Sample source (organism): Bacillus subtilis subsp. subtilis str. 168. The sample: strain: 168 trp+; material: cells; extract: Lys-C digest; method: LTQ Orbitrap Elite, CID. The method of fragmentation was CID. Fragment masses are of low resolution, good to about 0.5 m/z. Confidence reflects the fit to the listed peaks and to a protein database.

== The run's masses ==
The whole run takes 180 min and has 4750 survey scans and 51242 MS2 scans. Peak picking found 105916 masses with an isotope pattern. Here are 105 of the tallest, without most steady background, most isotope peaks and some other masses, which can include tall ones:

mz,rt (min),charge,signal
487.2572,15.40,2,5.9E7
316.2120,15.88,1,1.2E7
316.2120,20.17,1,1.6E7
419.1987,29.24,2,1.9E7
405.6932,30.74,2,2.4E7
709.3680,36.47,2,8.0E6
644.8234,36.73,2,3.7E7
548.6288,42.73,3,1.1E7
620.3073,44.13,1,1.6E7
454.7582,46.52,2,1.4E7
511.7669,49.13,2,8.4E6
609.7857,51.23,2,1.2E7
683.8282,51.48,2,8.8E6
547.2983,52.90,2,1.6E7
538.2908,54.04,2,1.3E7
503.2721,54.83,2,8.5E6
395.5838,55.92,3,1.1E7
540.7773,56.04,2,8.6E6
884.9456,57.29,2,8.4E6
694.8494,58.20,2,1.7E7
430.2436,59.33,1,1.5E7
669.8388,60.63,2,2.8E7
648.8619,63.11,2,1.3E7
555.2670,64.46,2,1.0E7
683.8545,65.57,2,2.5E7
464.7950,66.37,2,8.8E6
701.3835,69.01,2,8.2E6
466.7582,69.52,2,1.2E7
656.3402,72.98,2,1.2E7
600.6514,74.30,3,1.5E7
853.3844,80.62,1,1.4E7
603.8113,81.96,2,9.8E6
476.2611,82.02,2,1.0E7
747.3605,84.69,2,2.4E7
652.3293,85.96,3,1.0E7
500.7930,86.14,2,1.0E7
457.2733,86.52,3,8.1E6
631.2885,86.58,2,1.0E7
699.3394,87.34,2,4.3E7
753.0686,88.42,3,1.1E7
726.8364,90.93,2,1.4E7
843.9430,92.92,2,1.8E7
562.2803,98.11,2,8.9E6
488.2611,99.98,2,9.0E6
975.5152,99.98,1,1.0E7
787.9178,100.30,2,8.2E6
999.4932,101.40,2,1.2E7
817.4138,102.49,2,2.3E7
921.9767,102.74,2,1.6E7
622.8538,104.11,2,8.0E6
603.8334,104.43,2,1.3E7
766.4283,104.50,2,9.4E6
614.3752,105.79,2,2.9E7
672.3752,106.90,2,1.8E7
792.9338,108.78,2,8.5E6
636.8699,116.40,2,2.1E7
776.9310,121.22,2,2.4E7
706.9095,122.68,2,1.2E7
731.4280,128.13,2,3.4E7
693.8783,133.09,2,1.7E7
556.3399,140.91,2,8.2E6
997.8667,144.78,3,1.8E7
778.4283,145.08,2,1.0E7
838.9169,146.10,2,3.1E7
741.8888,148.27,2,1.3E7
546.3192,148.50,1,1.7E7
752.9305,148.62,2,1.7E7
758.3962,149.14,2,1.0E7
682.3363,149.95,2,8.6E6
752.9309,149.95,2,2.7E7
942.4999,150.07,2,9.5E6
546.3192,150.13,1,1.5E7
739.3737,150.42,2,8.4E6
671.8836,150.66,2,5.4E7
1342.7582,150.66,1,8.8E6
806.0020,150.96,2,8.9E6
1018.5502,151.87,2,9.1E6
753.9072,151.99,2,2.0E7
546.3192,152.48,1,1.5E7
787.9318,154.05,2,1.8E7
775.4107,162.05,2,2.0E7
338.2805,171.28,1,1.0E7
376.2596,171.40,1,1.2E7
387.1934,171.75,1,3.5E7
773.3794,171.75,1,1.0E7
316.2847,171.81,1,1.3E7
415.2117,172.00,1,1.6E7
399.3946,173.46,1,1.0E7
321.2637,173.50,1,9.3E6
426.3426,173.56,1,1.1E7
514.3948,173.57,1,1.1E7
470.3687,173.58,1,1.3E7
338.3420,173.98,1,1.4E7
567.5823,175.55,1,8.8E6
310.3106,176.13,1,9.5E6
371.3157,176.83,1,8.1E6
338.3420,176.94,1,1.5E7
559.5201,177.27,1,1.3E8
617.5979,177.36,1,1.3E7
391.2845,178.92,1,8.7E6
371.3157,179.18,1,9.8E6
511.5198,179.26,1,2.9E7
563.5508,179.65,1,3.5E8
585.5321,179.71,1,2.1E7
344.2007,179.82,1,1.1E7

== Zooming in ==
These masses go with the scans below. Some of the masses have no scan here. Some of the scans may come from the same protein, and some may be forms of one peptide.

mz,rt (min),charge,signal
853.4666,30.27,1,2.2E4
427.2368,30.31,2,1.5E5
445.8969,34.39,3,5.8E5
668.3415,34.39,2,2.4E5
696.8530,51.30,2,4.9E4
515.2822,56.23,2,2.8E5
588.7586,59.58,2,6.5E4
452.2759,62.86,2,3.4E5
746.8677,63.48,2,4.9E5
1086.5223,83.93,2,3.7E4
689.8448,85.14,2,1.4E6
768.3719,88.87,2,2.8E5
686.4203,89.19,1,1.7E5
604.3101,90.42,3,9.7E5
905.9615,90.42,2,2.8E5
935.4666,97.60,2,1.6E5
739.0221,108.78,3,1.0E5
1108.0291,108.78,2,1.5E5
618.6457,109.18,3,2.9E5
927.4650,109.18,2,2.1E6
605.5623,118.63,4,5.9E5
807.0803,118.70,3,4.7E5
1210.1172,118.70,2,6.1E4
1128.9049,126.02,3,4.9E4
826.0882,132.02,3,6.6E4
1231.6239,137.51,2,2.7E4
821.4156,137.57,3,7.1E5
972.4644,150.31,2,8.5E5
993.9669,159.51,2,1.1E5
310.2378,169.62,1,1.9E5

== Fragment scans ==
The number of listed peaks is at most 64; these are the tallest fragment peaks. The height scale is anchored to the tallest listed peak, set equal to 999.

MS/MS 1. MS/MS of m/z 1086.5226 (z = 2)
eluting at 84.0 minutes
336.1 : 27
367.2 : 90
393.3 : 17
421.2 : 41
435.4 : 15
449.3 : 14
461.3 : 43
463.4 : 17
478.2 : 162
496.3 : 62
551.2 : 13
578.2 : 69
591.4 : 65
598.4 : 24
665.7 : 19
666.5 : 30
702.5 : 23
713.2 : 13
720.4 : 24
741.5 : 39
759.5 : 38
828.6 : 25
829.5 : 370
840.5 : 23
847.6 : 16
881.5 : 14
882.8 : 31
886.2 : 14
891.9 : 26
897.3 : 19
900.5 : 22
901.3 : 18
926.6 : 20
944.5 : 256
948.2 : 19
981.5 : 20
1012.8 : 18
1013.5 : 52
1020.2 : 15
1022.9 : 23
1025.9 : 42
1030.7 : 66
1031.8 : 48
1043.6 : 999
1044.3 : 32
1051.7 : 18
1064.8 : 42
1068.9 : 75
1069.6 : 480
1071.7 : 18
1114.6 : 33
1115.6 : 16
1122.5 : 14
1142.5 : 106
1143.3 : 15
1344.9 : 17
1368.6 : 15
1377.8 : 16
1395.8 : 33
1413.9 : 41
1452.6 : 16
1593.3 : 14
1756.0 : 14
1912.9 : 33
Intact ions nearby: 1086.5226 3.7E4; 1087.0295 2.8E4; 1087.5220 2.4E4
Candidate peptides: {"MREYFTGQEPSSPSMALLK": "probable"}
From: Bacilliredoxin BrxA (brxA, P54170)
Peak labels: y7 at 759.5 | y10 at 1030.7 | b8 at 1013.5 | b9 at 1142.5 | b16(2+) at 900.5 | b17 at 1912.9 | y7-H2O at 741.5 | y8-NH3 at 829.5 | a9 at 1114.6 | y10 isotope at 1031.8

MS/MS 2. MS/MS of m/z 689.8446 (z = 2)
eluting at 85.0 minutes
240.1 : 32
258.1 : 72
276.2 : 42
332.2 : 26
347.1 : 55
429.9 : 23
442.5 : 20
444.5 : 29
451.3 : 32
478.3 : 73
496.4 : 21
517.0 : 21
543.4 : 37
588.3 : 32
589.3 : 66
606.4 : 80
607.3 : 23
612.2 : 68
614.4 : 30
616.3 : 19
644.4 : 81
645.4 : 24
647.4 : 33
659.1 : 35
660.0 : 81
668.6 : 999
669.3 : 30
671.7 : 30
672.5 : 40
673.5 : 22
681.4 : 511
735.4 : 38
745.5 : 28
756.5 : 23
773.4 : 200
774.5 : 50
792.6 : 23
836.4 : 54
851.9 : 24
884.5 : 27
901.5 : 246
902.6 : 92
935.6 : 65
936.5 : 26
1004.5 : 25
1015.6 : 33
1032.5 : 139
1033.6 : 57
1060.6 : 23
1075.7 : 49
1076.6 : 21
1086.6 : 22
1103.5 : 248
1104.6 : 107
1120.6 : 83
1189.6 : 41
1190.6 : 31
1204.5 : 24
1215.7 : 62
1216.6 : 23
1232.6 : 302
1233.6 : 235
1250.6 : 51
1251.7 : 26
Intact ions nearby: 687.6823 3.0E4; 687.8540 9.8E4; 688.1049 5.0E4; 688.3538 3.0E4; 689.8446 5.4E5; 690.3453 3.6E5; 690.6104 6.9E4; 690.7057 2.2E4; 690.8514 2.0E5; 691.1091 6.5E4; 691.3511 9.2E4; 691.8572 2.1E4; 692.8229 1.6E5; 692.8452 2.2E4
Candidate peptides: {"(carb)-LMRVTEQMAEK": "probable"}
From: Nucleoside diphosphate kinase (ndk, P31103)
Peak labels: y2 at 276.2 | y3 at 347.1 | y4 at 478.3 | y5 at 606.4 | y6 at 735.4 | y7 at 836.4 | y8 at 935.6 | b4 at 543.4 | b5 at 644.4 | b6 at 773.4 | b7 at 901.5 | b8 at 1032.5 | b9 at 1103.5 | b10 at 1232.6 | y2-H2O at 258.1 | y5-H2O at 588.3 | y5-NH3 at 589.3 | b6-NH3 at 756.5 | b7-NH3 at 884.5 | b8-NH3 at 1015.6 | b9-NH3 at 1086.6 | a5 at 616.3 | a6 at 745.5 | a8 at 1004.5 | y5 isotope at 607.3 | b5 isotope at 645.4 | b6 isotope at 774.5 | b7 isotope at 902.6 | y8 isotope at 936.5 | b8 isotope at 1033.6 | b9 isotope at 1104.6 | b10 isotope at 1233.6

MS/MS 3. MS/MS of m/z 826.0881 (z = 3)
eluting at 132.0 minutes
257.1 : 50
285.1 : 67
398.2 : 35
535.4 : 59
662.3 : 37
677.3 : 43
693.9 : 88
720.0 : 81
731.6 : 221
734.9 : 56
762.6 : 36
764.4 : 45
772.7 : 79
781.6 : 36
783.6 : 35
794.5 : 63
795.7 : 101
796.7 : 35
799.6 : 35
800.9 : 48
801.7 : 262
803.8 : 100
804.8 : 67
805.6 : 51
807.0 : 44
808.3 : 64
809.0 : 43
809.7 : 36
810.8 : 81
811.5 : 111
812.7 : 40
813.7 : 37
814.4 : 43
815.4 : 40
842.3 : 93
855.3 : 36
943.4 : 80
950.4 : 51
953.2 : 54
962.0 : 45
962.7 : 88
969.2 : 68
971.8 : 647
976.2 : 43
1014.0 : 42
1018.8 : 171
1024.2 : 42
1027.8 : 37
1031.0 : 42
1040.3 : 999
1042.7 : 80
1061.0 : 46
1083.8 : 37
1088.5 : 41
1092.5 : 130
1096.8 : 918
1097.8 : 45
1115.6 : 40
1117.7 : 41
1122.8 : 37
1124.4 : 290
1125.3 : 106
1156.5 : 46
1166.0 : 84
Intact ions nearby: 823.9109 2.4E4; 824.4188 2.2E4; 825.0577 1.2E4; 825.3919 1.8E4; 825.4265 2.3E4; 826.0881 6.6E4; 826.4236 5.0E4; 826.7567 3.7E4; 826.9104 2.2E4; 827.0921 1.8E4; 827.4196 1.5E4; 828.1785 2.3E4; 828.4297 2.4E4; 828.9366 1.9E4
Candidate peptides: {"(cam)-NIIHGSDSLESAEREINIFFK": "favoured"}
From: Nucleoside diphosphate kinase (ndk, P31103), if the peptide is right
Peak labels: y6 at 781.6 | y11(2+) at 677.3 | y14(2+) at 842.3 | y17(2+) at 971.8 | y18(2+) at 1040.3 | y18(3+) at 693.9 | y19(2+) at 1096.8 | y19(3+) at 731.6 | b2 at 285.1 | b3 at 398.2 | b4 at 535.4 | b7 at 794.5 | b17(2+) at 962.0 | b18(2+) at 1018.8 | b19(2+) at 1092.5 | b20(2+) at 1166.0 | a2 at 257.1

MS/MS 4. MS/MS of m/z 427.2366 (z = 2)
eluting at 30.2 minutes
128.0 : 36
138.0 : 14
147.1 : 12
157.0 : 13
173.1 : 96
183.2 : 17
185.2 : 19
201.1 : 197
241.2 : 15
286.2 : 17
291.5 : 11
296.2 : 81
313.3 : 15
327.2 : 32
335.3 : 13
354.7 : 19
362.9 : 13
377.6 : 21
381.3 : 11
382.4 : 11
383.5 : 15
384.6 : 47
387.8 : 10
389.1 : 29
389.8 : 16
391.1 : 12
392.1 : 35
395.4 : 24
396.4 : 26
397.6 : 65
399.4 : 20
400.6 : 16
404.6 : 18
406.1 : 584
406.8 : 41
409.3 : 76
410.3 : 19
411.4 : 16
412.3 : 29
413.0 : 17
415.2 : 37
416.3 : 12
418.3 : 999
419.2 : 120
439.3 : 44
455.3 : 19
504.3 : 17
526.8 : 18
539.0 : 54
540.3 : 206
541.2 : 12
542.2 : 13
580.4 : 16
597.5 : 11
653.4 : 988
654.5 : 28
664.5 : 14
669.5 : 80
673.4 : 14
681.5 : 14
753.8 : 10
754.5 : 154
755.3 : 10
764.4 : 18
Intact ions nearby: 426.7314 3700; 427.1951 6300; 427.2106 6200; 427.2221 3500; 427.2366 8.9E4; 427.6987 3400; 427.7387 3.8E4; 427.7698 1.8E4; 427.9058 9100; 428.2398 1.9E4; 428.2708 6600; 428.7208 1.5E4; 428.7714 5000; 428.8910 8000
Candidate peptides: {"VTITYEK": "probable"}
From: Membrane-bound protein LytA (lytA, Q02112)
Peak labels: y3 at 439.3 | y4 at 540.3 | y5 at 653.4 | y5(2+) at 327.2 | y6 at 754.5 | b2 at 201.1 | b4 at 415.2 | b3-H2O at 296.2 | a2 at 173.1 | p-H2O(2+) at 418.3 | b4 isotope at 416.3 | y4 isotope at 541.2 | y5 isotope at 654.5 | y6 isotope at 755.3

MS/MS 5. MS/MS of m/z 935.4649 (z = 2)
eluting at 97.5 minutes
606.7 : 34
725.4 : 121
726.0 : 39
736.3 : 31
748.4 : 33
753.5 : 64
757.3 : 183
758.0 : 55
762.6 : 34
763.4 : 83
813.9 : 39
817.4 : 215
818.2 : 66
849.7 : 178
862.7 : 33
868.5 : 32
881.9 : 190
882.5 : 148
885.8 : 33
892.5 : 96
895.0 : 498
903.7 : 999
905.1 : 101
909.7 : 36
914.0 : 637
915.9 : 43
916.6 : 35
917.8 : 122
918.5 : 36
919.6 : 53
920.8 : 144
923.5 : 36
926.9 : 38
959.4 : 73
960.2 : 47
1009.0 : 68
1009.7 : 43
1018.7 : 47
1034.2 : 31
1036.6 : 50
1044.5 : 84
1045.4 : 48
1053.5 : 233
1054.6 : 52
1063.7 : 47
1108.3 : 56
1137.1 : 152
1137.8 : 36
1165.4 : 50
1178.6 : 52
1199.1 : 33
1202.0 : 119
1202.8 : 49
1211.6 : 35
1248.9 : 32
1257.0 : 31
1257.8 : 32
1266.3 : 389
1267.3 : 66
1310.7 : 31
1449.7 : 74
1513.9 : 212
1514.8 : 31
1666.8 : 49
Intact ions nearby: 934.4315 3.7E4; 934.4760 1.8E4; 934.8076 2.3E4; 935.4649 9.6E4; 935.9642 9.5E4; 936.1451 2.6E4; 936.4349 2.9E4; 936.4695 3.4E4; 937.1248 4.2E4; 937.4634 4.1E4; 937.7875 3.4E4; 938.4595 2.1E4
Candidate peptides: {"(carb)-EALPGTIRGDYGM(ox)FVGK": "probable"}
From: Nucleoside diphosphate kinase (ndk, P31103)
Peak labels: y7 at 817.4 | y14 at 1513.9 | y14(2+) at 757.3 | y15(2+) at 813.9 | y16(2+) at 849.7 | b7 at 725.4 | b10 at 1053.5 | b15 at 1666.8 | b10-NH3 at 1036.6 | y7 isotope at 818.2 | b10 isotope at 1054.6 | y14 isotope at 1514.8

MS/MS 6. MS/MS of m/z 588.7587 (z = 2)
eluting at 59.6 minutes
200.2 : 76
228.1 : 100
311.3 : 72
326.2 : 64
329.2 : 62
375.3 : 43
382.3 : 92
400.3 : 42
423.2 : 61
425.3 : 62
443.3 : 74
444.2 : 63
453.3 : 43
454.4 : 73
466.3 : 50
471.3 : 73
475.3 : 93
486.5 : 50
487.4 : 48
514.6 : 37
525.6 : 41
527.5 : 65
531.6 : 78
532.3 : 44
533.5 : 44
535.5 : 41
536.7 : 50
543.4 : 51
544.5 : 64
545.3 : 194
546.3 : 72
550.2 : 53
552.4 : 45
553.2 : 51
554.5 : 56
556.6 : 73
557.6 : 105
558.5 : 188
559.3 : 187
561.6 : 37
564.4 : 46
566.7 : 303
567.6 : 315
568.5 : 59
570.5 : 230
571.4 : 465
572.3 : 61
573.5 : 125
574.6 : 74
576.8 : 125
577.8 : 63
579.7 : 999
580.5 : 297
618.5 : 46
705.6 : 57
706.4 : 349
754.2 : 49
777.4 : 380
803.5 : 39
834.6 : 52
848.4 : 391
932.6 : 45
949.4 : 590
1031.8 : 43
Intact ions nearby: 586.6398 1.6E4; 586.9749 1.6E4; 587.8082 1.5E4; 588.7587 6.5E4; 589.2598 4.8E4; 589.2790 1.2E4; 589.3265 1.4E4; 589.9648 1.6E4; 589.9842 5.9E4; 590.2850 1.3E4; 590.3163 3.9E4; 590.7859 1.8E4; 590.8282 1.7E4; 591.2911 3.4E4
Candidate peptides: {"NLTAAFDAH(cam)C(cam)": "favoured"}
From: Bacilliredoxin BrxA (brxA, P54170), if the peptide is right
Peak labels: y3 at 444.2 | y5 at 706.4 | y6 at 777.4 | y7 at 848.4 | y8 at 949.4 | y8(2+) at 475.3 | b2 at 228.1 | b3 at 329.2 | b4 at 400.3 | b5 at 471.3 | b6 at 618.5 | b3-H2O at 311.3 | b4-H2O at 382.3 | b5-H2O at 453.3 | a2 at 200.2 | a5 at 443.3 | p-H2O(2+) at 579.7

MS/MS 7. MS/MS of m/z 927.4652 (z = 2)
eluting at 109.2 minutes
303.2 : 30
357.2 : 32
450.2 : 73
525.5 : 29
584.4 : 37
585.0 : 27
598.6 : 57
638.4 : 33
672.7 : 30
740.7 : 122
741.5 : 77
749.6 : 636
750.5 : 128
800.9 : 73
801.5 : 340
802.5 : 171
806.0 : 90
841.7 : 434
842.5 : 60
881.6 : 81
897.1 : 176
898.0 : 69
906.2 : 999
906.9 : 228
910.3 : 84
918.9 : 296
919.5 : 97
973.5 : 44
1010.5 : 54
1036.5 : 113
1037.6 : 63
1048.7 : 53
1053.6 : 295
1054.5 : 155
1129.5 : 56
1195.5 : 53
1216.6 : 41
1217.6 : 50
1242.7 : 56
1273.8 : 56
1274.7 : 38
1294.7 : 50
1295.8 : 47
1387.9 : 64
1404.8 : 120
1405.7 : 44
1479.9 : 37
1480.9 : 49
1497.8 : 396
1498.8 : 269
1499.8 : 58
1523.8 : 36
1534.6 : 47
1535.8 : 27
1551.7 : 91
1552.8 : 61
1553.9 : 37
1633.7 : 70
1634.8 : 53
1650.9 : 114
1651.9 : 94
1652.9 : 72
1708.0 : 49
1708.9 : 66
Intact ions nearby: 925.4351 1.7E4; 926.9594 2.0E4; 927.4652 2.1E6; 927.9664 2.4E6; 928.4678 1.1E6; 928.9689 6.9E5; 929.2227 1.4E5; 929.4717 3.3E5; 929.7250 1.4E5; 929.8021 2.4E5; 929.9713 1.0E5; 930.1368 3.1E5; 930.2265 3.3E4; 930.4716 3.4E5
Compared with scan 5, this peptide measures about 16.00 Da lighter. The peaks in common include scan 5's b10. Moved by the same mass, divided by the ion's charge: scan 5's b15 to 1650.9, y7 to 801.5, y14 to 1497.8, y14(2+) to 749.6, y15(2+) to 806.0.
Candidate peptides: {"(carb)-EALPGTIRGDYGMFVGK": "probable"}
From: Nucleoside diphosphate kinase (ndk, P31103)
Peak labels: y3 at 303.2 | y6 at 638.4 | y7 at 801.5 | y9 at 973.5 | y11 at 1242.7 | y14 at 1497.8 | y14(2+) at 749.6 | y15(2+) at 806.0 | y16(2+) at 841.7 | b3 at 357.2 | b8 at 881.6 | b10 at 1053.6 | b11 at 1216.6 | b12 at 1273.8 | b13 at 1404.8 | b14 at 1551.7 | b15 at 1650.9 | b16 at 1708.0 | y14-H2O at 1479.9 | y14-H2O(2+) at 740.7 | b10-NH3 at 1036.5 | b13-NH3 at 1387.9 | b15-NH3 at 1633.7 | a6 at 584.4 | a14 at 1523.8 | y7 isotope at 802.5 | b10-NH3 isotope at 1037.6 | b10 isotope at 1054.5 | b12 isotope at 1274.7 | b13 isotope at 1405.7 | y14 isotope at 1498.8 | b14 isotope at 1552.8 | b15-NH3 isotope at 1634.8 | b15 isotope at 1651.9

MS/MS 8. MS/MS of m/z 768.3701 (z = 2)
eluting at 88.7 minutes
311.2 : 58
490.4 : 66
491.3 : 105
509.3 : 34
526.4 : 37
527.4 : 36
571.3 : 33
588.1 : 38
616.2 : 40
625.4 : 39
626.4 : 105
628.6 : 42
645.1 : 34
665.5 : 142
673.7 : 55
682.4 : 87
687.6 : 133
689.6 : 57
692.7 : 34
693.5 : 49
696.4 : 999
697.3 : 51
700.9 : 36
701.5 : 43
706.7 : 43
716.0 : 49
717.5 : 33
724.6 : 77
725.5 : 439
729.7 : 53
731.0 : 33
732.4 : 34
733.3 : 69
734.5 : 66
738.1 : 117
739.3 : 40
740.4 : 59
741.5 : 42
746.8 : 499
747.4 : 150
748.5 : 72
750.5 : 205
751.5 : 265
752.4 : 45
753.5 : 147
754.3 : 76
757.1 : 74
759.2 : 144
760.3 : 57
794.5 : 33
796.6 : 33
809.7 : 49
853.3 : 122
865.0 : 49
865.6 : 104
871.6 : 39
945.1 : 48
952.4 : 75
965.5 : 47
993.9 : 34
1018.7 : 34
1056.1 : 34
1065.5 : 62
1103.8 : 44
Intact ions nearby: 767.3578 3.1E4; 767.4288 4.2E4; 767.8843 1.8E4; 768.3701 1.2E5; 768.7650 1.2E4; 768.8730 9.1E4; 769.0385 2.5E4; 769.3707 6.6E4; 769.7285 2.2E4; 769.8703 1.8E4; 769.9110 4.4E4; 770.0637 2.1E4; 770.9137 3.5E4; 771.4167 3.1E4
Candidate peptides: unassigned

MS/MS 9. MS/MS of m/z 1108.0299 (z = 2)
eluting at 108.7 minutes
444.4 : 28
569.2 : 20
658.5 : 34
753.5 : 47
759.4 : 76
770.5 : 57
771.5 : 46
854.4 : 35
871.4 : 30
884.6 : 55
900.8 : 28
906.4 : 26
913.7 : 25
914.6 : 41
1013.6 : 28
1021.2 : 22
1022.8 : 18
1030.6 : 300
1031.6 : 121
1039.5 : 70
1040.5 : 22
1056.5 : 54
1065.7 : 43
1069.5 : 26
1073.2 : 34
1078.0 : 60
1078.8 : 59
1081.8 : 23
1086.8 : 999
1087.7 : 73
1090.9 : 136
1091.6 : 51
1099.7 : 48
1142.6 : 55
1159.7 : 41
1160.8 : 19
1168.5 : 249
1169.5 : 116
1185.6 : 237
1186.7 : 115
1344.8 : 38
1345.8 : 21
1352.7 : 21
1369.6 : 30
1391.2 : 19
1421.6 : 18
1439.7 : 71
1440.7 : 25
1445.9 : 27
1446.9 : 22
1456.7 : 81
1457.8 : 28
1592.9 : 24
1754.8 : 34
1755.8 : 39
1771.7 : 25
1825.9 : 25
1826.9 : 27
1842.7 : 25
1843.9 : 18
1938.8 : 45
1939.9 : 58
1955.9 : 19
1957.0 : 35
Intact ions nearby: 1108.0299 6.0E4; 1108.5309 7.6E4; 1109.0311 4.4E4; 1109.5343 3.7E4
Relative to scan 1, the neutral mass is about 43.01 Da heavier. The peaks in common include that scan's y7 and y10. Moved by the same mass: that scan's b8 to 1056.5, b9 to 1185.6, b17 to 1955.9.
Candidate peptides: {"(carb)-MREYFTGQEPSSPSMALLK": "probable"}
From: Bacilliredoxin BrxA (brxA, P54170)
Peak labels: y4 at 444.4 | y7 at 759.4 | y10 at 1030.6 | y11 at 1159.7 | y13 at 1344.8 | y15 at 1592.9 | y18(2+) at 1021.2 | b5 at 770.5 | b6 at 871.4 | b8 at 1056.5 | b9 at 1185.6 | b11 at 1369.6 | b12 at 1456.7 | b15 at 1771.7 | b16 at 1842.7 | b17 at 1955.9 | y10-NH3 at 1013.6 | y11-NH3 at 1142.6 | b5-NH3 at 753.5 | b6-NH3 at 854.4 | b8-NH3 at 1039.5 | b9-NH3 at 1168.5 | b11-NH3 at 1352.7 | b12-NH3 at 1439.7 | b15-NH3 at 1754.8 | b16-NH3 at 1825.9 | b17-NH3 at 1938.8 | y10 isotope at 1031.6 | b8-NH3 isotope at 1040.5 | y11 isotope at 1160.8 | b9-NH3 isotope at 1169.5 | b9 isotope at 1186.7 | y13 isotope at 1345.8 | b12-NH3 isotope at 1440.7 | b12 isotope at 1457.8 | b15-NH3 isotope at 1755.8 | b16-NH3 isotope at 1826.9 | b16 isotope at 1843.9 | b17-NH3 isotope at 1939.9

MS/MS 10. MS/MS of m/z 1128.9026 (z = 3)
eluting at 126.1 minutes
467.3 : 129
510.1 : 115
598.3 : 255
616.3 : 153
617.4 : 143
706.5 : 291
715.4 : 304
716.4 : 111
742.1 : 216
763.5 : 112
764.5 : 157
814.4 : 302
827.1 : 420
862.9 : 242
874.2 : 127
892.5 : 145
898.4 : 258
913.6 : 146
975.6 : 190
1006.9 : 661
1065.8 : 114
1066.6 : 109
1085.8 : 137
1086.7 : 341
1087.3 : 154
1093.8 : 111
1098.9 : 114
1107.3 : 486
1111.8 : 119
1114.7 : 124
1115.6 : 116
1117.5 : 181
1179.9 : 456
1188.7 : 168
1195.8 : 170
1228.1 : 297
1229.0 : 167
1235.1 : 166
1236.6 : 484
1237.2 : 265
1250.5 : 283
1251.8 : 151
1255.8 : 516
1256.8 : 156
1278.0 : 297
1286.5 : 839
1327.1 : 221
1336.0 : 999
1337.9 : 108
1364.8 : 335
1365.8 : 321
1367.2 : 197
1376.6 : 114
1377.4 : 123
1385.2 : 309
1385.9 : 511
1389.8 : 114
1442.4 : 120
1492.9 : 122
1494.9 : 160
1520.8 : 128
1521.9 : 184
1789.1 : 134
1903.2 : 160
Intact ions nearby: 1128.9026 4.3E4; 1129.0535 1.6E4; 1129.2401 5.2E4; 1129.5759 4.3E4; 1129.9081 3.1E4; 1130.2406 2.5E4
Candidate peptides: {"(carb)-AEGTTLVVVNSVC(cam)GC(cam)AAGLARPAATQAVLQNDK": "favoured"}
From: Bacilliredoxin BrxA (brxA, P54170), if the peptide is right
Peak labels: y12 at 1255.8 | y13(2+) at 706.5 | y14(2+) at 742.1 | y16(2+) at 827.1 | y17(2+) at 862.9 | y20(2+) at 1006.9 | y21(2+) at 1086.7 | y23(2+) at 1179.9 | y24(2+) at 1236.6 | y25(2+) at 1286.5 | y26(2+) at 1336.0 | b6 at 616.3 | b7 at 715.4 | b8 at 814.4 | b9 at 913.6 | b21(2+) at 1065.8 | b6-H2O at 598.3 | y18(2+) or y8-NH3 at 898.4 | y12 isotope at 1256.8

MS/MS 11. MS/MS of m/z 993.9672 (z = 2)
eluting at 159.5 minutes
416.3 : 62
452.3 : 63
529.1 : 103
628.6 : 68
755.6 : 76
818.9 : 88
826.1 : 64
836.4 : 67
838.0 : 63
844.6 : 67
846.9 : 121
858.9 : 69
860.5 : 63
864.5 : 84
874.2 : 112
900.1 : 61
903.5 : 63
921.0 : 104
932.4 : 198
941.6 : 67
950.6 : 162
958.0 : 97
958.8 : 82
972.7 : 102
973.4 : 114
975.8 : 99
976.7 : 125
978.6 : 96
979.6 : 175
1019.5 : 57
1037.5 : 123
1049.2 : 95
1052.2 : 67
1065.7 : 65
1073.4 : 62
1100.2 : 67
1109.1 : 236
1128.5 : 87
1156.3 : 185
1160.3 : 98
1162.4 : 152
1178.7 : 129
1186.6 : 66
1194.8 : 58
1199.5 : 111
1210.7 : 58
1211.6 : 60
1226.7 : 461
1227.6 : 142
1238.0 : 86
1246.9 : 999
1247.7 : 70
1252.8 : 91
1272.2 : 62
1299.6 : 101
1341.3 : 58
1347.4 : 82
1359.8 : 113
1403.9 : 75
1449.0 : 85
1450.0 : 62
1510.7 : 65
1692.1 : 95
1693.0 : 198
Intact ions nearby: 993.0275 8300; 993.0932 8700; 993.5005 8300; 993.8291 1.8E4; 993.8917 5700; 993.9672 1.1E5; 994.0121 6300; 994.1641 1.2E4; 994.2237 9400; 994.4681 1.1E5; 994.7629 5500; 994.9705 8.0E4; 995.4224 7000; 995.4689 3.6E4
Candidate peptides: {"(carb)-NEELVSYQQLMAGWIY": "uncertain"}
From: Nucleoside diphosphate kinase (ndk, P31103), if the peptide is right
Peak labels: y11 at 1359.8 | b3 at 416.3 | b4 at 529.1 | b5 at 628.6 | b14 at 1693.0 | y7-NH3 at 836.4 | b7-H2O at 860.5 | a8 at 978.6

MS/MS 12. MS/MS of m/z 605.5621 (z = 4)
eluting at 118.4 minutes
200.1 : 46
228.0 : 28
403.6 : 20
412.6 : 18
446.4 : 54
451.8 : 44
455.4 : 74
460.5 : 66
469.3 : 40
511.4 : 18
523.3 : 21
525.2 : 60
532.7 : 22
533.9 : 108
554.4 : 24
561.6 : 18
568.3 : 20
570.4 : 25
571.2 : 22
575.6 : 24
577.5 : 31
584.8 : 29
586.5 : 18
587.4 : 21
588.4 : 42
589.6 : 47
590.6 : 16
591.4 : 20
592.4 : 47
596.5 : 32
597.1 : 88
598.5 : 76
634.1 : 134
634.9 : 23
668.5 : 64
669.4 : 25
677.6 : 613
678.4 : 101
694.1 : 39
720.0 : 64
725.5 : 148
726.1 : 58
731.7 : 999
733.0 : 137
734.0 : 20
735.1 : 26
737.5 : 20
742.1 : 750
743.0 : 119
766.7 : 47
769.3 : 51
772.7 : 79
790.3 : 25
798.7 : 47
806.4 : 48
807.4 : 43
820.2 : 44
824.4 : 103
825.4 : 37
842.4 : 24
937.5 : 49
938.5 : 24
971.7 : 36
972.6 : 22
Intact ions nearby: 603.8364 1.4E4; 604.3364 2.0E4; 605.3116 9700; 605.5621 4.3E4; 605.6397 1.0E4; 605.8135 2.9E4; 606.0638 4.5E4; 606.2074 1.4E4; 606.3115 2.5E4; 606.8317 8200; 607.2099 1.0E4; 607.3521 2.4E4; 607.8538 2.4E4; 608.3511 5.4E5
Candidate peptides: {"NIIHGSDSLESAEREINIFFK": "secure"}
From: Nucleoside diphosphate kinase (ndk, P31103)
Peak labels: y4 at 554.4 | y10(2+) at 634.1 | y12(2+) at 742.1 | y17(2+) at 971.7 | y19(3+) at 731.7 | b7 at 737.5 | b8 at 824.4 | b9 at 937.5 | b11(2+) at 577.5 | y12-H2O(2+) at 733.0 | y19-H2O(3+) at 725.5 | b8-H2O at 806.4 | b10(2+) or y8(2+) at 533.9 | y11(2+) or b13(2+) at 677.6 | b8 isotope at 825.4 | b9 isotope at 938.5

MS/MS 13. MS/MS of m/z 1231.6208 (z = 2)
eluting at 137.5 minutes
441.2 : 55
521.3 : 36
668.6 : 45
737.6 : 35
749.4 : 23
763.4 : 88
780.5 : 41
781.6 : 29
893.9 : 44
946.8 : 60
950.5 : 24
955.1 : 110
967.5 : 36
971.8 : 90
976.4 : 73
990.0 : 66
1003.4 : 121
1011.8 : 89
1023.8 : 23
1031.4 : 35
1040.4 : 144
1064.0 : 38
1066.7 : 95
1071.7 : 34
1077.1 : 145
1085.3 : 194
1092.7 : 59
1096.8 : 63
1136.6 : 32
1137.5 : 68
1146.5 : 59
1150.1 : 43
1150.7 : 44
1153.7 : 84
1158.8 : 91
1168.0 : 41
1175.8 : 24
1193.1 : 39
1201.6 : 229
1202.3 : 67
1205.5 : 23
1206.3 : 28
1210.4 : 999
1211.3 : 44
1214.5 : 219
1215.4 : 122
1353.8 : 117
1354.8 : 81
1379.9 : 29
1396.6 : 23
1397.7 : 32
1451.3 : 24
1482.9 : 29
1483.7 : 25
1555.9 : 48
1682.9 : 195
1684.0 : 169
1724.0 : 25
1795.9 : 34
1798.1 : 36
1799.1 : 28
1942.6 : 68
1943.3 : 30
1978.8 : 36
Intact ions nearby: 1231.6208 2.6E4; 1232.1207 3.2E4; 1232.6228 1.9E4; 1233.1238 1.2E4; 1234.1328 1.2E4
Candidate peptides: {"(carb)-NIIHGSDSLESAEREINIFFK": "favoured"}
From: Nucleoside diphosphate kinase (ndk, P31103), if the peptide is right
Peak labels: y3 at 441.2 | y5 at 668.6 | y8 at 1066.7 | y11 at 1353.8 | y12 at 1482.9 | y14 at 1682.9 | y15 at 1798.1 | y17(2+) at 971.8 | y18(2+) at 1040.4 | y19(2+) at 1096.8 | b4 at 521.3 | b7 at 780.5 | b13 at 1396.6 | b17(2+) at 955.1 | b18(2+) at 1011.8 | b19(2+) at 1085.3 | b20(2+) at 1158.8 | b10-NH3 at 1092.7 | b13-NH3 at 1379.9 | b7-NH3 or y6-H2O at 763.4 | y11 isotope at 1354.8 | y12 isotope at 1483.7 | y14 isotope at 1684.0 | y15 isotope at 1799.1

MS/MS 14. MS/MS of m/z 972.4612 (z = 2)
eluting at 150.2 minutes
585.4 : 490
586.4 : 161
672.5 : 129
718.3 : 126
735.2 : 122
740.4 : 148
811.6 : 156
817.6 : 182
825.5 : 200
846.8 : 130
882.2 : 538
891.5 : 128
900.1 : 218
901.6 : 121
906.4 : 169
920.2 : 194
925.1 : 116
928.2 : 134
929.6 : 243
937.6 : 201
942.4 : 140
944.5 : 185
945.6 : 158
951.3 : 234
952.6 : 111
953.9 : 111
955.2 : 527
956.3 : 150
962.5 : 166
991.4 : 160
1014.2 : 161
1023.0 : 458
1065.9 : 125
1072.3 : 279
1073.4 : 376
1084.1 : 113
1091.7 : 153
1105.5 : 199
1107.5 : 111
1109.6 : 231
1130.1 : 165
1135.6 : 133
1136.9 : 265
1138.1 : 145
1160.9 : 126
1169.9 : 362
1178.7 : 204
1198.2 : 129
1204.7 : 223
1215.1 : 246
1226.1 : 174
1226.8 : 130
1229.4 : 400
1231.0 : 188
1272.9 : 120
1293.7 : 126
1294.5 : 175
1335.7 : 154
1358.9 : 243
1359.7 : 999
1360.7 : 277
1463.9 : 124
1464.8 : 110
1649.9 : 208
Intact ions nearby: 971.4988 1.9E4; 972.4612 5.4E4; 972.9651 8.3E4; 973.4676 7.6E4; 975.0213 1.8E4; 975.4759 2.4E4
Candidate peptides: {"NEELVSYQQLMAGWIY": "secure"}
From: Nucleoside diphosphate kinase (ndk, P31103)
Peak labels: y6 at 740.4 | y9 at 1109.6 | y11 at 1359.7 | b5 at 585.4 | b6 at 672.5 | b10 at 1204.7 | b11 at 1335.7 | b14 at 1649.9 | b5 isotope at 586.4 | y11 isotope at 1360.7

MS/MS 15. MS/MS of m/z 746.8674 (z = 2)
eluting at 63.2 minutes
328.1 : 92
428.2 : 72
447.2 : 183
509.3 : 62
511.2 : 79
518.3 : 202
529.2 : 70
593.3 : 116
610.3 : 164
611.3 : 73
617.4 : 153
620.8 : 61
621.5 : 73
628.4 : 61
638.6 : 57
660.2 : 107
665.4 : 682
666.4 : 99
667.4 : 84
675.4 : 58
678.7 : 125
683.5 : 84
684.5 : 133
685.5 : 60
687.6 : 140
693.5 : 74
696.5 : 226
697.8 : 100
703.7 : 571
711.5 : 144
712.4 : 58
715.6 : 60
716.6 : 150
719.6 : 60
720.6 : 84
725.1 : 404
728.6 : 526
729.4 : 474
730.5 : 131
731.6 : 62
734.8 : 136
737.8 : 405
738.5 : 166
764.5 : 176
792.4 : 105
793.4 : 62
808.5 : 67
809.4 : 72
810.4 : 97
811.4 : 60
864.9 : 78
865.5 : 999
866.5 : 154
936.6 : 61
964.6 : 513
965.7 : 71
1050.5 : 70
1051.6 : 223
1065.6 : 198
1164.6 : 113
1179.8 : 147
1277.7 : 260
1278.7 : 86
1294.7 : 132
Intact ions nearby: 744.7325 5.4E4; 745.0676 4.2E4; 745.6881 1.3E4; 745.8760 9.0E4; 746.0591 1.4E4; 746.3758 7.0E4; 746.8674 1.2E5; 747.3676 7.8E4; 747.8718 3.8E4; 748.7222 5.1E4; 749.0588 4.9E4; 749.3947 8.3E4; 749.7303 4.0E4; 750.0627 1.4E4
Candidate peptides: {"TPDNTVTVFAGQDK": "secure"}
From: Bacilliredoxin BrxA (brxA, P54170)
Peak labels: y4 at 447.2 | y5 at 518.3 | y6 at 665.4 | y7 at 764.5 | y8 at 865.5 | y9 at 964.6 | y10 at 1065.6 | y11 at 1179.8 | y12 at 1294.7 | y13(2+) at 696.5 | b4 at 428.2 | b5 at 529.2 | b6 at 628.4 | y12-NH3 at 1277.7 | b5-H2O at 511.2 | b6-H2O at 610.3 | b7-H2O at 711.5 | b8-H2O at 810.4 | p-H2O(2+) at 737.8 | y6 isotope at 666.4 | y8 isotope at 866.5 | y9 isotope at 965.7 | y12-NH3 isotope at 1278.7

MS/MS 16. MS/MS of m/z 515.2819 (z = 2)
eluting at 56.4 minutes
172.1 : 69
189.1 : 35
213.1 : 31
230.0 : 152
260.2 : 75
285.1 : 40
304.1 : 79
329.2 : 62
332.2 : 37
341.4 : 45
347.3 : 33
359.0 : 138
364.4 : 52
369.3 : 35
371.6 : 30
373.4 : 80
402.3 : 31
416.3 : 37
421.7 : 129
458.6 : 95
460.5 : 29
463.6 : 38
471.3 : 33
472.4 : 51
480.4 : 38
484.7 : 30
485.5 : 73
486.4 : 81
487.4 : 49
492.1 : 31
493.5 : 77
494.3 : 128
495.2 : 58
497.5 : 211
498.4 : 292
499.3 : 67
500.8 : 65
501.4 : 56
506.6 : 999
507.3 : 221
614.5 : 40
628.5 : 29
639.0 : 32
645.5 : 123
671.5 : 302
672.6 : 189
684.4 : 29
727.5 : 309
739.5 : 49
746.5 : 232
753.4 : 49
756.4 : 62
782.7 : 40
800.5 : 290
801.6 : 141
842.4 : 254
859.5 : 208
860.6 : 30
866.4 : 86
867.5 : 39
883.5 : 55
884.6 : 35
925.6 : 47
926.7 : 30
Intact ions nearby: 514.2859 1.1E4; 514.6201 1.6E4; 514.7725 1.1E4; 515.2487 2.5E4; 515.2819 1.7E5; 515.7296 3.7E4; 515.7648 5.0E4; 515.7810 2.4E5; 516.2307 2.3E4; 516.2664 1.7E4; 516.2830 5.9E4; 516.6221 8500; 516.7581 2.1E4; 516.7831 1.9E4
Candidate peptides: {"NDEGQLLLK": "secure"}
From: Membrane-bound protein LytA (lytA, Q02112)
Peak labels: y2 at 260.2 | y3 at 373.4 | y4 at 486.4 | y5 at 614.5 | y6 at 671.5 | y7 at 800.5 | y8(2+) at 458.6 | b2 at 230.0 | b3 at 359.0 | b8 at 883.5 | b2-NH3 at 213.1 | b7-NH3 at 753.4 | b8-NH3 at 866.4 | p-H2O(2+) at 506.6 | y7 isotope at 801.6 | b8-NH3 isotope at 867.5 | b8 isotope at 884.6

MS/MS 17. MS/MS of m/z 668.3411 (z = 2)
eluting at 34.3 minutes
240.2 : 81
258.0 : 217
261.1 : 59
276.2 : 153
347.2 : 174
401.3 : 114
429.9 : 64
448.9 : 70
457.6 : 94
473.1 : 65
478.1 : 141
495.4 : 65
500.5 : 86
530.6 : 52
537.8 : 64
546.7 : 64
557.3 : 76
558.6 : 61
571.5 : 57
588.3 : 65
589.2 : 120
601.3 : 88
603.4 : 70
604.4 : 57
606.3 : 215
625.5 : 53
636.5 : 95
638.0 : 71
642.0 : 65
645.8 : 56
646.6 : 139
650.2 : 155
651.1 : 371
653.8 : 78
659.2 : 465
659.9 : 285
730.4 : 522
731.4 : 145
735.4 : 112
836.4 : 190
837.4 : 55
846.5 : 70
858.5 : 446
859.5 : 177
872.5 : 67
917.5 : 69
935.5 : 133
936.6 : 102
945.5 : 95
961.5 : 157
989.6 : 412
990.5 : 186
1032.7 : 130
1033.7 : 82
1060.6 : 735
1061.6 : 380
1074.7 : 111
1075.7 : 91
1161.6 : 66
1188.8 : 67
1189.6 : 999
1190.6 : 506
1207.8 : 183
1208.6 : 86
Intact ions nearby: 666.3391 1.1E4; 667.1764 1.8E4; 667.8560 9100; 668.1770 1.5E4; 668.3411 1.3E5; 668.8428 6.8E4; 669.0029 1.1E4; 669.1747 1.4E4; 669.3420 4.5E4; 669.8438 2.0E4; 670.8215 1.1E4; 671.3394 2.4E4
Compared with scan 2, the neutral mass is about 43.01 Da lighter. Recurring here: scan 2's y2, y3, y4, y5, y6, y7 and y8. Moved by the same mass: scan 2's b5 to 601.3, b6 to 730.4, b7 to 858.5, b8 to 989.6, b9 to 1060.6.
Candidate peptides: {"LMRVTEQMAEK": "secure"}
From: Nucleoside diphosphate kinase (ndk, P31103)
Peak labels: y2 at 276.2 | y3 at 347.2 | y4 at 478.1 | y5 at 606.3 | y6 at 735.4 | y7 at 836.4 | y8 at 935.5 | b3 at 401.3 | b5 at 601.3 | b6 at 730.4 | b7 at 858.5 | b8 at 989.6 | b9 at 1060.6 | b10 at 1189.6 | y5-H2O at 588.3 | y5-NH3 at 589.2 | y8-H2O at 917.5 | a8 at 961.5 | a10 at 1161.6 | p-H2O(2+) at 659.2 | b6 isotope at 731.4 | y7 isotope at 837.4 | b7 isotope at 859.5 | y8 isotope at 936.6 | b8 isotope at 990.5 | b9 isotope at 1061.6 | b10 isotope at 1190.6

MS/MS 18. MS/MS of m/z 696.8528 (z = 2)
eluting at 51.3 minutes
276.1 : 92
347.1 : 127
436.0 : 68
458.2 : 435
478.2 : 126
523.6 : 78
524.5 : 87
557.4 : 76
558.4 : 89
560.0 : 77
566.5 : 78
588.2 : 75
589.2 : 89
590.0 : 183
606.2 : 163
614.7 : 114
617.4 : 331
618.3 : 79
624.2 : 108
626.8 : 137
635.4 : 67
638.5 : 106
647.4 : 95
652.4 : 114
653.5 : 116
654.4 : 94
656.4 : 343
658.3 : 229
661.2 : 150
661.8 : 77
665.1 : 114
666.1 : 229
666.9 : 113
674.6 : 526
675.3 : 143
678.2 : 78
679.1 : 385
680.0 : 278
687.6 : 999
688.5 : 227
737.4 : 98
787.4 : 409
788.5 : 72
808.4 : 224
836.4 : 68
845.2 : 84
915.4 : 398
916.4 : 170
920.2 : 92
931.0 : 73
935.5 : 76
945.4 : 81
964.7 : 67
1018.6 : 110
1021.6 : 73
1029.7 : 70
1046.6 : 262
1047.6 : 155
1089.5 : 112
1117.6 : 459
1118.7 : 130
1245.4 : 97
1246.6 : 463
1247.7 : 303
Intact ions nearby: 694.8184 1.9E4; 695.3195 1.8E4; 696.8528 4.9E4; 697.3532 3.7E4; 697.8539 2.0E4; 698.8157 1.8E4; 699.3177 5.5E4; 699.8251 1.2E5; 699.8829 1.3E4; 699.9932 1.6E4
Relative to scan 17, this peptide measures about 57.02 Da heavier. Shared peaks include scan 17's y2, y3, y4, y5, y7 and y8. Shifted by that mass: scan 17's b3 to 458.2, b5 to 658.3, b6 to 787.4, b7 to 915.4, b8 to 1046.6.
Candidate peptides: {"(cam)-LMRVTEQMAEK": "favoured"}
From: Nucleoside diphosphate kinase (ndk, P31103), if the peptide is right
Peak labels: y2 at 276.1 | y3 at 347.1 | y4 at 478.2 | y5 at 606.2 | y7 at 836.4 | y8 at 935.5 | b3 at 458.2 | b4 at 557.4 | b5 at 658.3 | b6 at 787.4 | b7 at 915.4 | b8 at 1046.6 | b9 at 1117.6 | b10 at 1246.6 | y5-H2O at 588.2 | a9 at 1089.5 | p-H2O(2+) at 687.6 | b6 isotope at 788.5 | b7 isotope at 916.4 | b8 isotope at 1047.6 | b9 isotope at 1118.7 | b10 isotope at 1247.7

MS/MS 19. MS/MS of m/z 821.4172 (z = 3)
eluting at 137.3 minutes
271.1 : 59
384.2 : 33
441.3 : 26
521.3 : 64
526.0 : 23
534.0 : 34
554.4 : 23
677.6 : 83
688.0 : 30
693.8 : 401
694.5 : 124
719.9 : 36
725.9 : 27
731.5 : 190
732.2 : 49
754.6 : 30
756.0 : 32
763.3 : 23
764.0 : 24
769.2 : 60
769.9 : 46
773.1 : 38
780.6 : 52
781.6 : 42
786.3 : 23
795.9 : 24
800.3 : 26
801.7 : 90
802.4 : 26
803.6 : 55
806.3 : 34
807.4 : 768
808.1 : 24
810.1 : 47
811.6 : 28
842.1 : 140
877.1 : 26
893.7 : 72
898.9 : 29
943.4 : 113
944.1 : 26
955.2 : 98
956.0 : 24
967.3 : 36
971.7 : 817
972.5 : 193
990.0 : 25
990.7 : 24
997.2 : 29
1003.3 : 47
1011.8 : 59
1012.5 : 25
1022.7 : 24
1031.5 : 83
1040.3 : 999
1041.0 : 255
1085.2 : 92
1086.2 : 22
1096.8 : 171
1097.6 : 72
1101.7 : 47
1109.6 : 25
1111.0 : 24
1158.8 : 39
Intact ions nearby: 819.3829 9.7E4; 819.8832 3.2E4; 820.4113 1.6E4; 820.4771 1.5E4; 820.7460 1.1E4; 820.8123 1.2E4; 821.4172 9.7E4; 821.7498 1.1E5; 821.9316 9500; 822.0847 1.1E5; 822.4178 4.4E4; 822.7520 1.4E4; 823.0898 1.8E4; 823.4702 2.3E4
Against scan 12, this peptide measures about 43.01 Da heavier. Shared peaks include that scan's y4, y17(2+) and y19(3+). Shifted by that mass: that scan's b7 to 780.6.
Candidate peptides: {"(carb)-NIIHGSDSLESAEREINIFFK": "probable"}
From: Nucleoside diphosphate kinase (ndk, P31103)
Peak labels: y3 at 441.3 | y4 at 554.4 | y11(2+) at 677.6 | y14(2+) at 842.1 | y16(2+) at 943.4 | y17(2+) at 971.7 | y18(2+) at 1040.3 | y18(3+) at 693.8 | y19(2+) at 1096.8 | y19(3+) at 731.5 | b2 at 271.1 | b3 at 384.2 | b4 at 521.3 | b7 at 780.6 | b10 at 1109.6 | b17(2+) at 955.2 | b18(2+) at 1011.8 | b19(2+) at 1085.2 | b20(2+) at 1158.8

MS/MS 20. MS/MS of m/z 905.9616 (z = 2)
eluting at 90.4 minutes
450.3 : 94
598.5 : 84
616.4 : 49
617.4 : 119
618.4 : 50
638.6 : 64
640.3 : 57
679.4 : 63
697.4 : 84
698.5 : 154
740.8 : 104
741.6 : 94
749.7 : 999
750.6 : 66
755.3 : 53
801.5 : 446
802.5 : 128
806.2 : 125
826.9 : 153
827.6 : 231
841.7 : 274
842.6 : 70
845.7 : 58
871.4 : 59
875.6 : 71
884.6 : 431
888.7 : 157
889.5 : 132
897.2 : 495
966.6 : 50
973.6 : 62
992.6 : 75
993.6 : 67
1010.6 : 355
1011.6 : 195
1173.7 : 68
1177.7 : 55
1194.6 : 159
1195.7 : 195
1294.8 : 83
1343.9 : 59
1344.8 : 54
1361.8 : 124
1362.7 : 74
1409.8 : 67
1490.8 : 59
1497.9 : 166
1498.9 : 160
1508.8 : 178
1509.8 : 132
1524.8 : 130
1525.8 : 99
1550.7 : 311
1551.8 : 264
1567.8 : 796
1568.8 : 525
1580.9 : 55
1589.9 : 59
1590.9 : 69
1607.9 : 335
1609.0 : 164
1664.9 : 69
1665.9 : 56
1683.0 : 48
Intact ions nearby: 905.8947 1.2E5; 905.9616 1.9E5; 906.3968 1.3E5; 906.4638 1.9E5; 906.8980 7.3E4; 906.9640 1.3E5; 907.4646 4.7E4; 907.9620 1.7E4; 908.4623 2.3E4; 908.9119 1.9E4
Against scan 7, this peptide measures about 43.01 Da lighter. The peaks in common include scan 7's y6, y7, y9, y14, y14(2+), y15(2+) and y16(2+). Shifted by that mass: scan 7's b10 to 1010.6, b11 to 1173.7, b13 to 1361.8, b14 to 1508.8, b15 to 1607.9.
Candidate peptides: {"EALPGTIRGDYGMFVGK": "secure"}
From: Nucleoside diphosphate kinase (ndk, P31103)
Peak labels: y6 at 638.6 | y7 at 801.5 | y9 at 973.6 | y14 at 1497.9 | y14(2+) at 749.7 | y15(2+) at 806.2 | y16(2+) at 841.7 | b10 at 1010.6 | b11 at 1173.7 | b13 at 1361.8 | b14 at 1508.8 | b15 at 1607.9 | b16 at 1664.9 | b10-H2O at 992.6 | b14-H2O at 1490.8 | b15-H2O at 1589.9 | b15-NH3 at 1590.9 | y4 or b5-H2O at 450.3 | p-H2O(2+) at 897.2 | y7 isotope at 802.5 | b10 isotope at 1011.6 | b13 isotope at 1362.7 | y14 isotope at 1498.9 | b14 isotope at 1509.8 | b15 isotope at 1609.0 | b16 isotope at 1665.9

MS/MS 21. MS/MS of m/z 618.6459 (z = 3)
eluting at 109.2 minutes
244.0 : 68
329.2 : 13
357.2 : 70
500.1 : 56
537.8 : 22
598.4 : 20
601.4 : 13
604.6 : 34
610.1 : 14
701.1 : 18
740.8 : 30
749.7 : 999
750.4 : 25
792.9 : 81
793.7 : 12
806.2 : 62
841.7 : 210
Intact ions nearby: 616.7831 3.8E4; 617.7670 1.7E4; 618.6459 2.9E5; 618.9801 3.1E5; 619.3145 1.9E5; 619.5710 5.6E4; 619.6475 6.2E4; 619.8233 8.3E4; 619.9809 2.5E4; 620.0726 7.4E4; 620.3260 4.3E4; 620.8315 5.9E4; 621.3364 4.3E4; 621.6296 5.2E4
Candidate peptides: {"(carb)-EALPGTIRGDYGMFVGK": "uncertain"}
From: Nucleoside diphosphate kinase (ndk, P31103), if the peptide is right
Peak labels: y14(2+) at 749.7 | y14(3+) at 500.1 | y15(2+) at 806.2 | y15(3+) at 537.8 | y16(2+) at 841.7 | b2 at 244.0 | b3 at 357.2

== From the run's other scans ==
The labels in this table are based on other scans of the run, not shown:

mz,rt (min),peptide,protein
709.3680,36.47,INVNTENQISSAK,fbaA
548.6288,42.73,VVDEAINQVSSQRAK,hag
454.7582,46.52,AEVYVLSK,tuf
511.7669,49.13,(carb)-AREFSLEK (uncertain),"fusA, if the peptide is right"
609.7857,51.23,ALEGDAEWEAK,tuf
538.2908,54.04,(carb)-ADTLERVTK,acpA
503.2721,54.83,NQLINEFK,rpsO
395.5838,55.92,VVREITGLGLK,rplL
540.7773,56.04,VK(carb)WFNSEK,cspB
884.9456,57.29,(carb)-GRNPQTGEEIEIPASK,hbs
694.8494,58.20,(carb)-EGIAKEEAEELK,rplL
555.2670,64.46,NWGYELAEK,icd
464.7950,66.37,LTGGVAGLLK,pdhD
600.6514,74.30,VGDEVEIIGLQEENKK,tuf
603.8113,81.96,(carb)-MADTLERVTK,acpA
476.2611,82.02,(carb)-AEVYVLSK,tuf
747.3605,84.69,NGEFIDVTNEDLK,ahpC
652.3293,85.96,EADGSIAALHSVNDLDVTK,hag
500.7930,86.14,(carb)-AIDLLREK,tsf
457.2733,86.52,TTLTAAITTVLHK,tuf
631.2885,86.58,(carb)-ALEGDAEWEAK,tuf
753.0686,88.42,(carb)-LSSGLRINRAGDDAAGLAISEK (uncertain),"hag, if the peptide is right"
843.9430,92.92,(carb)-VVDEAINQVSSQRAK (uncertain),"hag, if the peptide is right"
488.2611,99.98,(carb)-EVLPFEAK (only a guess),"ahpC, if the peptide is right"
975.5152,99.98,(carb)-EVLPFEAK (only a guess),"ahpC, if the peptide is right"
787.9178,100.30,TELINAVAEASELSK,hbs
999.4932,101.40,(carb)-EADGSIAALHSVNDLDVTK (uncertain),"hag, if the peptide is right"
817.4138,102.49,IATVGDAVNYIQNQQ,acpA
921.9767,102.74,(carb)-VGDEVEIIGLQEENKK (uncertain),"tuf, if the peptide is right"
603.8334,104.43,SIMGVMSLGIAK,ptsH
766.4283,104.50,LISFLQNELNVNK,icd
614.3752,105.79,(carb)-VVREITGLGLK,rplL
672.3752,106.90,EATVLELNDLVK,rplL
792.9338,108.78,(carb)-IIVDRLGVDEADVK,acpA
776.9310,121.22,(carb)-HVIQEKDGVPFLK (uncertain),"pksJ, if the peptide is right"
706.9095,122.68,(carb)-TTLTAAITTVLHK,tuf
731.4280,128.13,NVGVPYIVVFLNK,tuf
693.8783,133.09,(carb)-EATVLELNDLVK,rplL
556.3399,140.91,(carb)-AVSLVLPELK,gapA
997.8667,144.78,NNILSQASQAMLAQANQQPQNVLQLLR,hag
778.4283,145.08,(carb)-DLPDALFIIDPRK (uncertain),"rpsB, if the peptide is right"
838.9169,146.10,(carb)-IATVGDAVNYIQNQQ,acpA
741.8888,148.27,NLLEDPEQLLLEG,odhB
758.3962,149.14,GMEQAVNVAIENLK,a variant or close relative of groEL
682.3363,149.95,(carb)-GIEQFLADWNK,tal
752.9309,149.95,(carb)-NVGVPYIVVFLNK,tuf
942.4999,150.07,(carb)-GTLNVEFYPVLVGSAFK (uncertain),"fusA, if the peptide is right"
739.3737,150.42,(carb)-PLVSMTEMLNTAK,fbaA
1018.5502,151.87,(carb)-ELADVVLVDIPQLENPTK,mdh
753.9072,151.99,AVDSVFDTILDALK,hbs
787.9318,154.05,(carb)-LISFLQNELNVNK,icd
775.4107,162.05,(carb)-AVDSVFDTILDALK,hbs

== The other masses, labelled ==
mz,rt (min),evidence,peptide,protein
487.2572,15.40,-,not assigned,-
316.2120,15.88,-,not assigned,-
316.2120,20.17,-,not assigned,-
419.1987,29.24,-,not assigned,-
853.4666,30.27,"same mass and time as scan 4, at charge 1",VTITYEK,lytA
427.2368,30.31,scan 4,VTITYEK,lytA
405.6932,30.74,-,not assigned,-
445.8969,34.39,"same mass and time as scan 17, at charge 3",LMRVTEQMAEK,ndk
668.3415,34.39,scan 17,LMRVTEQMAEK,ndk
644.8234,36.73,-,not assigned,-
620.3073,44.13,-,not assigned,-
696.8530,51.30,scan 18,(cam)-LMRVTEQMAEK (uncertain),"ndk, if the peptide is right"
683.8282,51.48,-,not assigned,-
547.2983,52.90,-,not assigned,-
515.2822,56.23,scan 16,NDEGQLLLK,lytA
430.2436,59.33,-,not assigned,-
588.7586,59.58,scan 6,NLTAAFDAH(cam)C(cam) (uncertain),"brxA, if the peptide is right"
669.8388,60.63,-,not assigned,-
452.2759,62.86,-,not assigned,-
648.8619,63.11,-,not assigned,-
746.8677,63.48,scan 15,TPDNTVTVFAGQDK,brxA
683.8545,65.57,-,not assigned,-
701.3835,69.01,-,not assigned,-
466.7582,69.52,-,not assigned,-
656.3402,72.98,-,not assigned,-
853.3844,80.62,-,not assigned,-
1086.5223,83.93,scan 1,MREYFTGQEPSSPSMALLK,brxA
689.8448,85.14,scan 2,(carb)-LMRVTEQMAEK,ndk
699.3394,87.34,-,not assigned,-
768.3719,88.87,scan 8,not assigned,-
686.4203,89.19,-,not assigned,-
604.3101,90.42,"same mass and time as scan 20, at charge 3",EALPGTIRGDYGMFVGK,ndk
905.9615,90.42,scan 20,EALPGTIRGDYGMFVGK,ndk
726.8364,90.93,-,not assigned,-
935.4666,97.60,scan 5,(carb)-EALPGTIRGDYGM(ox)FVGK,ndk
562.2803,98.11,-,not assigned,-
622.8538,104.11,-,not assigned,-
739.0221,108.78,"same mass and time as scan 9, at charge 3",(carb)-MREYFTGQEPSSPSMALLK,brxA
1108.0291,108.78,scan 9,(carb)-MREYFTGQEPSSPSMALLK,brxA
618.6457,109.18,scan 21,(carb)-EALPGTIRGDYGMFVGK (only a guess),"ndk, if the peptide is right"
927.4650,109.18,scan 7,(carb)-EALPGTIRGDYGMFVGK,ndk
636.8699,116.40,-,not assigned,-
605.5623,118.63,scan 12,NIIHGSDSLESAEREINIFFK,ndk
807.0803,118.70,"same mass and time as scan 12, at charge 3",NIIHGSDSLESAEREINIFFK,ndk
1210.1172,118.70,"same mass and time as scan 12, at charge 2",NIIHGSDSLESAEREINIFFK,ndk
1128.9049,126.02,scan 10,(carb)-AEGTTLVVVNSVC(cam)GC(cam)AAGLARPAATQAVLQNDK (uncertain),"brxA, if the peptide is right"
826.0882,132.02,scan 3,(cam)-NIIHGSDSLESAEREINIFFK (uncertain),"ndk, if the peptide is right"
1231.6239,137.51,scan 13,(carb)-NIIHGSDSLESAEREINIFFK (uncertain),"ndk, if the peptide is right"
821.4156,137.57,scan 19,(carb)-NIIHGSDSLESAEREINIFFK,ndk
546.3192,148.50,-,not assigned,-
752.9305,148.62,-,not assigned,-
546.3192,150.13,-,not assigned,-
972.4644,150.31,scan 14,NEELVSYQQLMAGWIY,ndk
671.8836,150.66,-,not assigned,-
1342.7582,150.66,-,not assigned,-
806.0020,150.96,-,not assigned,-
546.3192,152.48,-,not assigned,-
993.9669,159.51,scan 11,(carb)-NEELVSYQQLMAGWIY (only a guess),"ndk, if the peptide is right"
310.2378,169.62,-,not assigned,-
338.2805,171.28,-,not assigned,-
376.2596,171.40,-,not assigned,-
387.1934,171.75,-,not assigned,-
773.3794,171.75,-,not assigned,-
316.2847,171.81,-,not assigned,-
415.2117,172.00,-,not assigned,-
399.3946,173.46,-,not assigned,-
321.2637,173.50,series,"probably an ethoxylated polymer, in a series 44.026 Da apart in neutral mass",-
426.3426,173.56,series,"probably an ethoxylated polymer, in a series 44.026 Da apart in neutral mass",-
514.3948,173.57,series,"probably an ethoxylated polymer, in a series 44.026 Da apart in neutral mass",-
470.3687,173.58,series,"probably an ethoxylated polymer, in a series 44.026 Da apart in neutral mass",-
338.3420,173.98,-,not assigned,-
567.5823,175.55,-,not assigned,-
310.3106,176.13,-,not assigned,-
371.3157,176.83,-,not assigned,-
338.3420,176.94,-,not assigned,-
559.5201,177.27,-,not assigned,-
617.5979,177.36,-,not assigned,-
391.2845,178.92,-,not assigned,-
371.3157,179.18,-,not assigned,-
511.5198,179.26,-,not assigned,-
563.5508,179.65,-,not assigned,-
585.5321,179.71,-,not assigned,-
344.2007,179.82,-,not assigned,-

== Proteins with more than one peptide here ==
- Scans 1, 9 and 15: 2 peptides of Bacilliredoxin BrxA (brxA, P54170). These scans cover residues 74-87 and 93-111 of its 144 residues. Scans 6 and 10 may belong here too.
- Scans 2, 5, 7, 12, 14, 17, 19 and 20: 4 peptides of Nucleoside diphosphate kinase (ndk, P31103). These scans cover residues 38-48 and 96-149 of its 149 residues. Scans 3, 11, 13, 18 and 21 may belong here too.
- Scans 4 and 16: 2 peptides of Membrane-bound protein LytA (lytA, Q02112). These scans cover residues 81-96 of its 102 residues.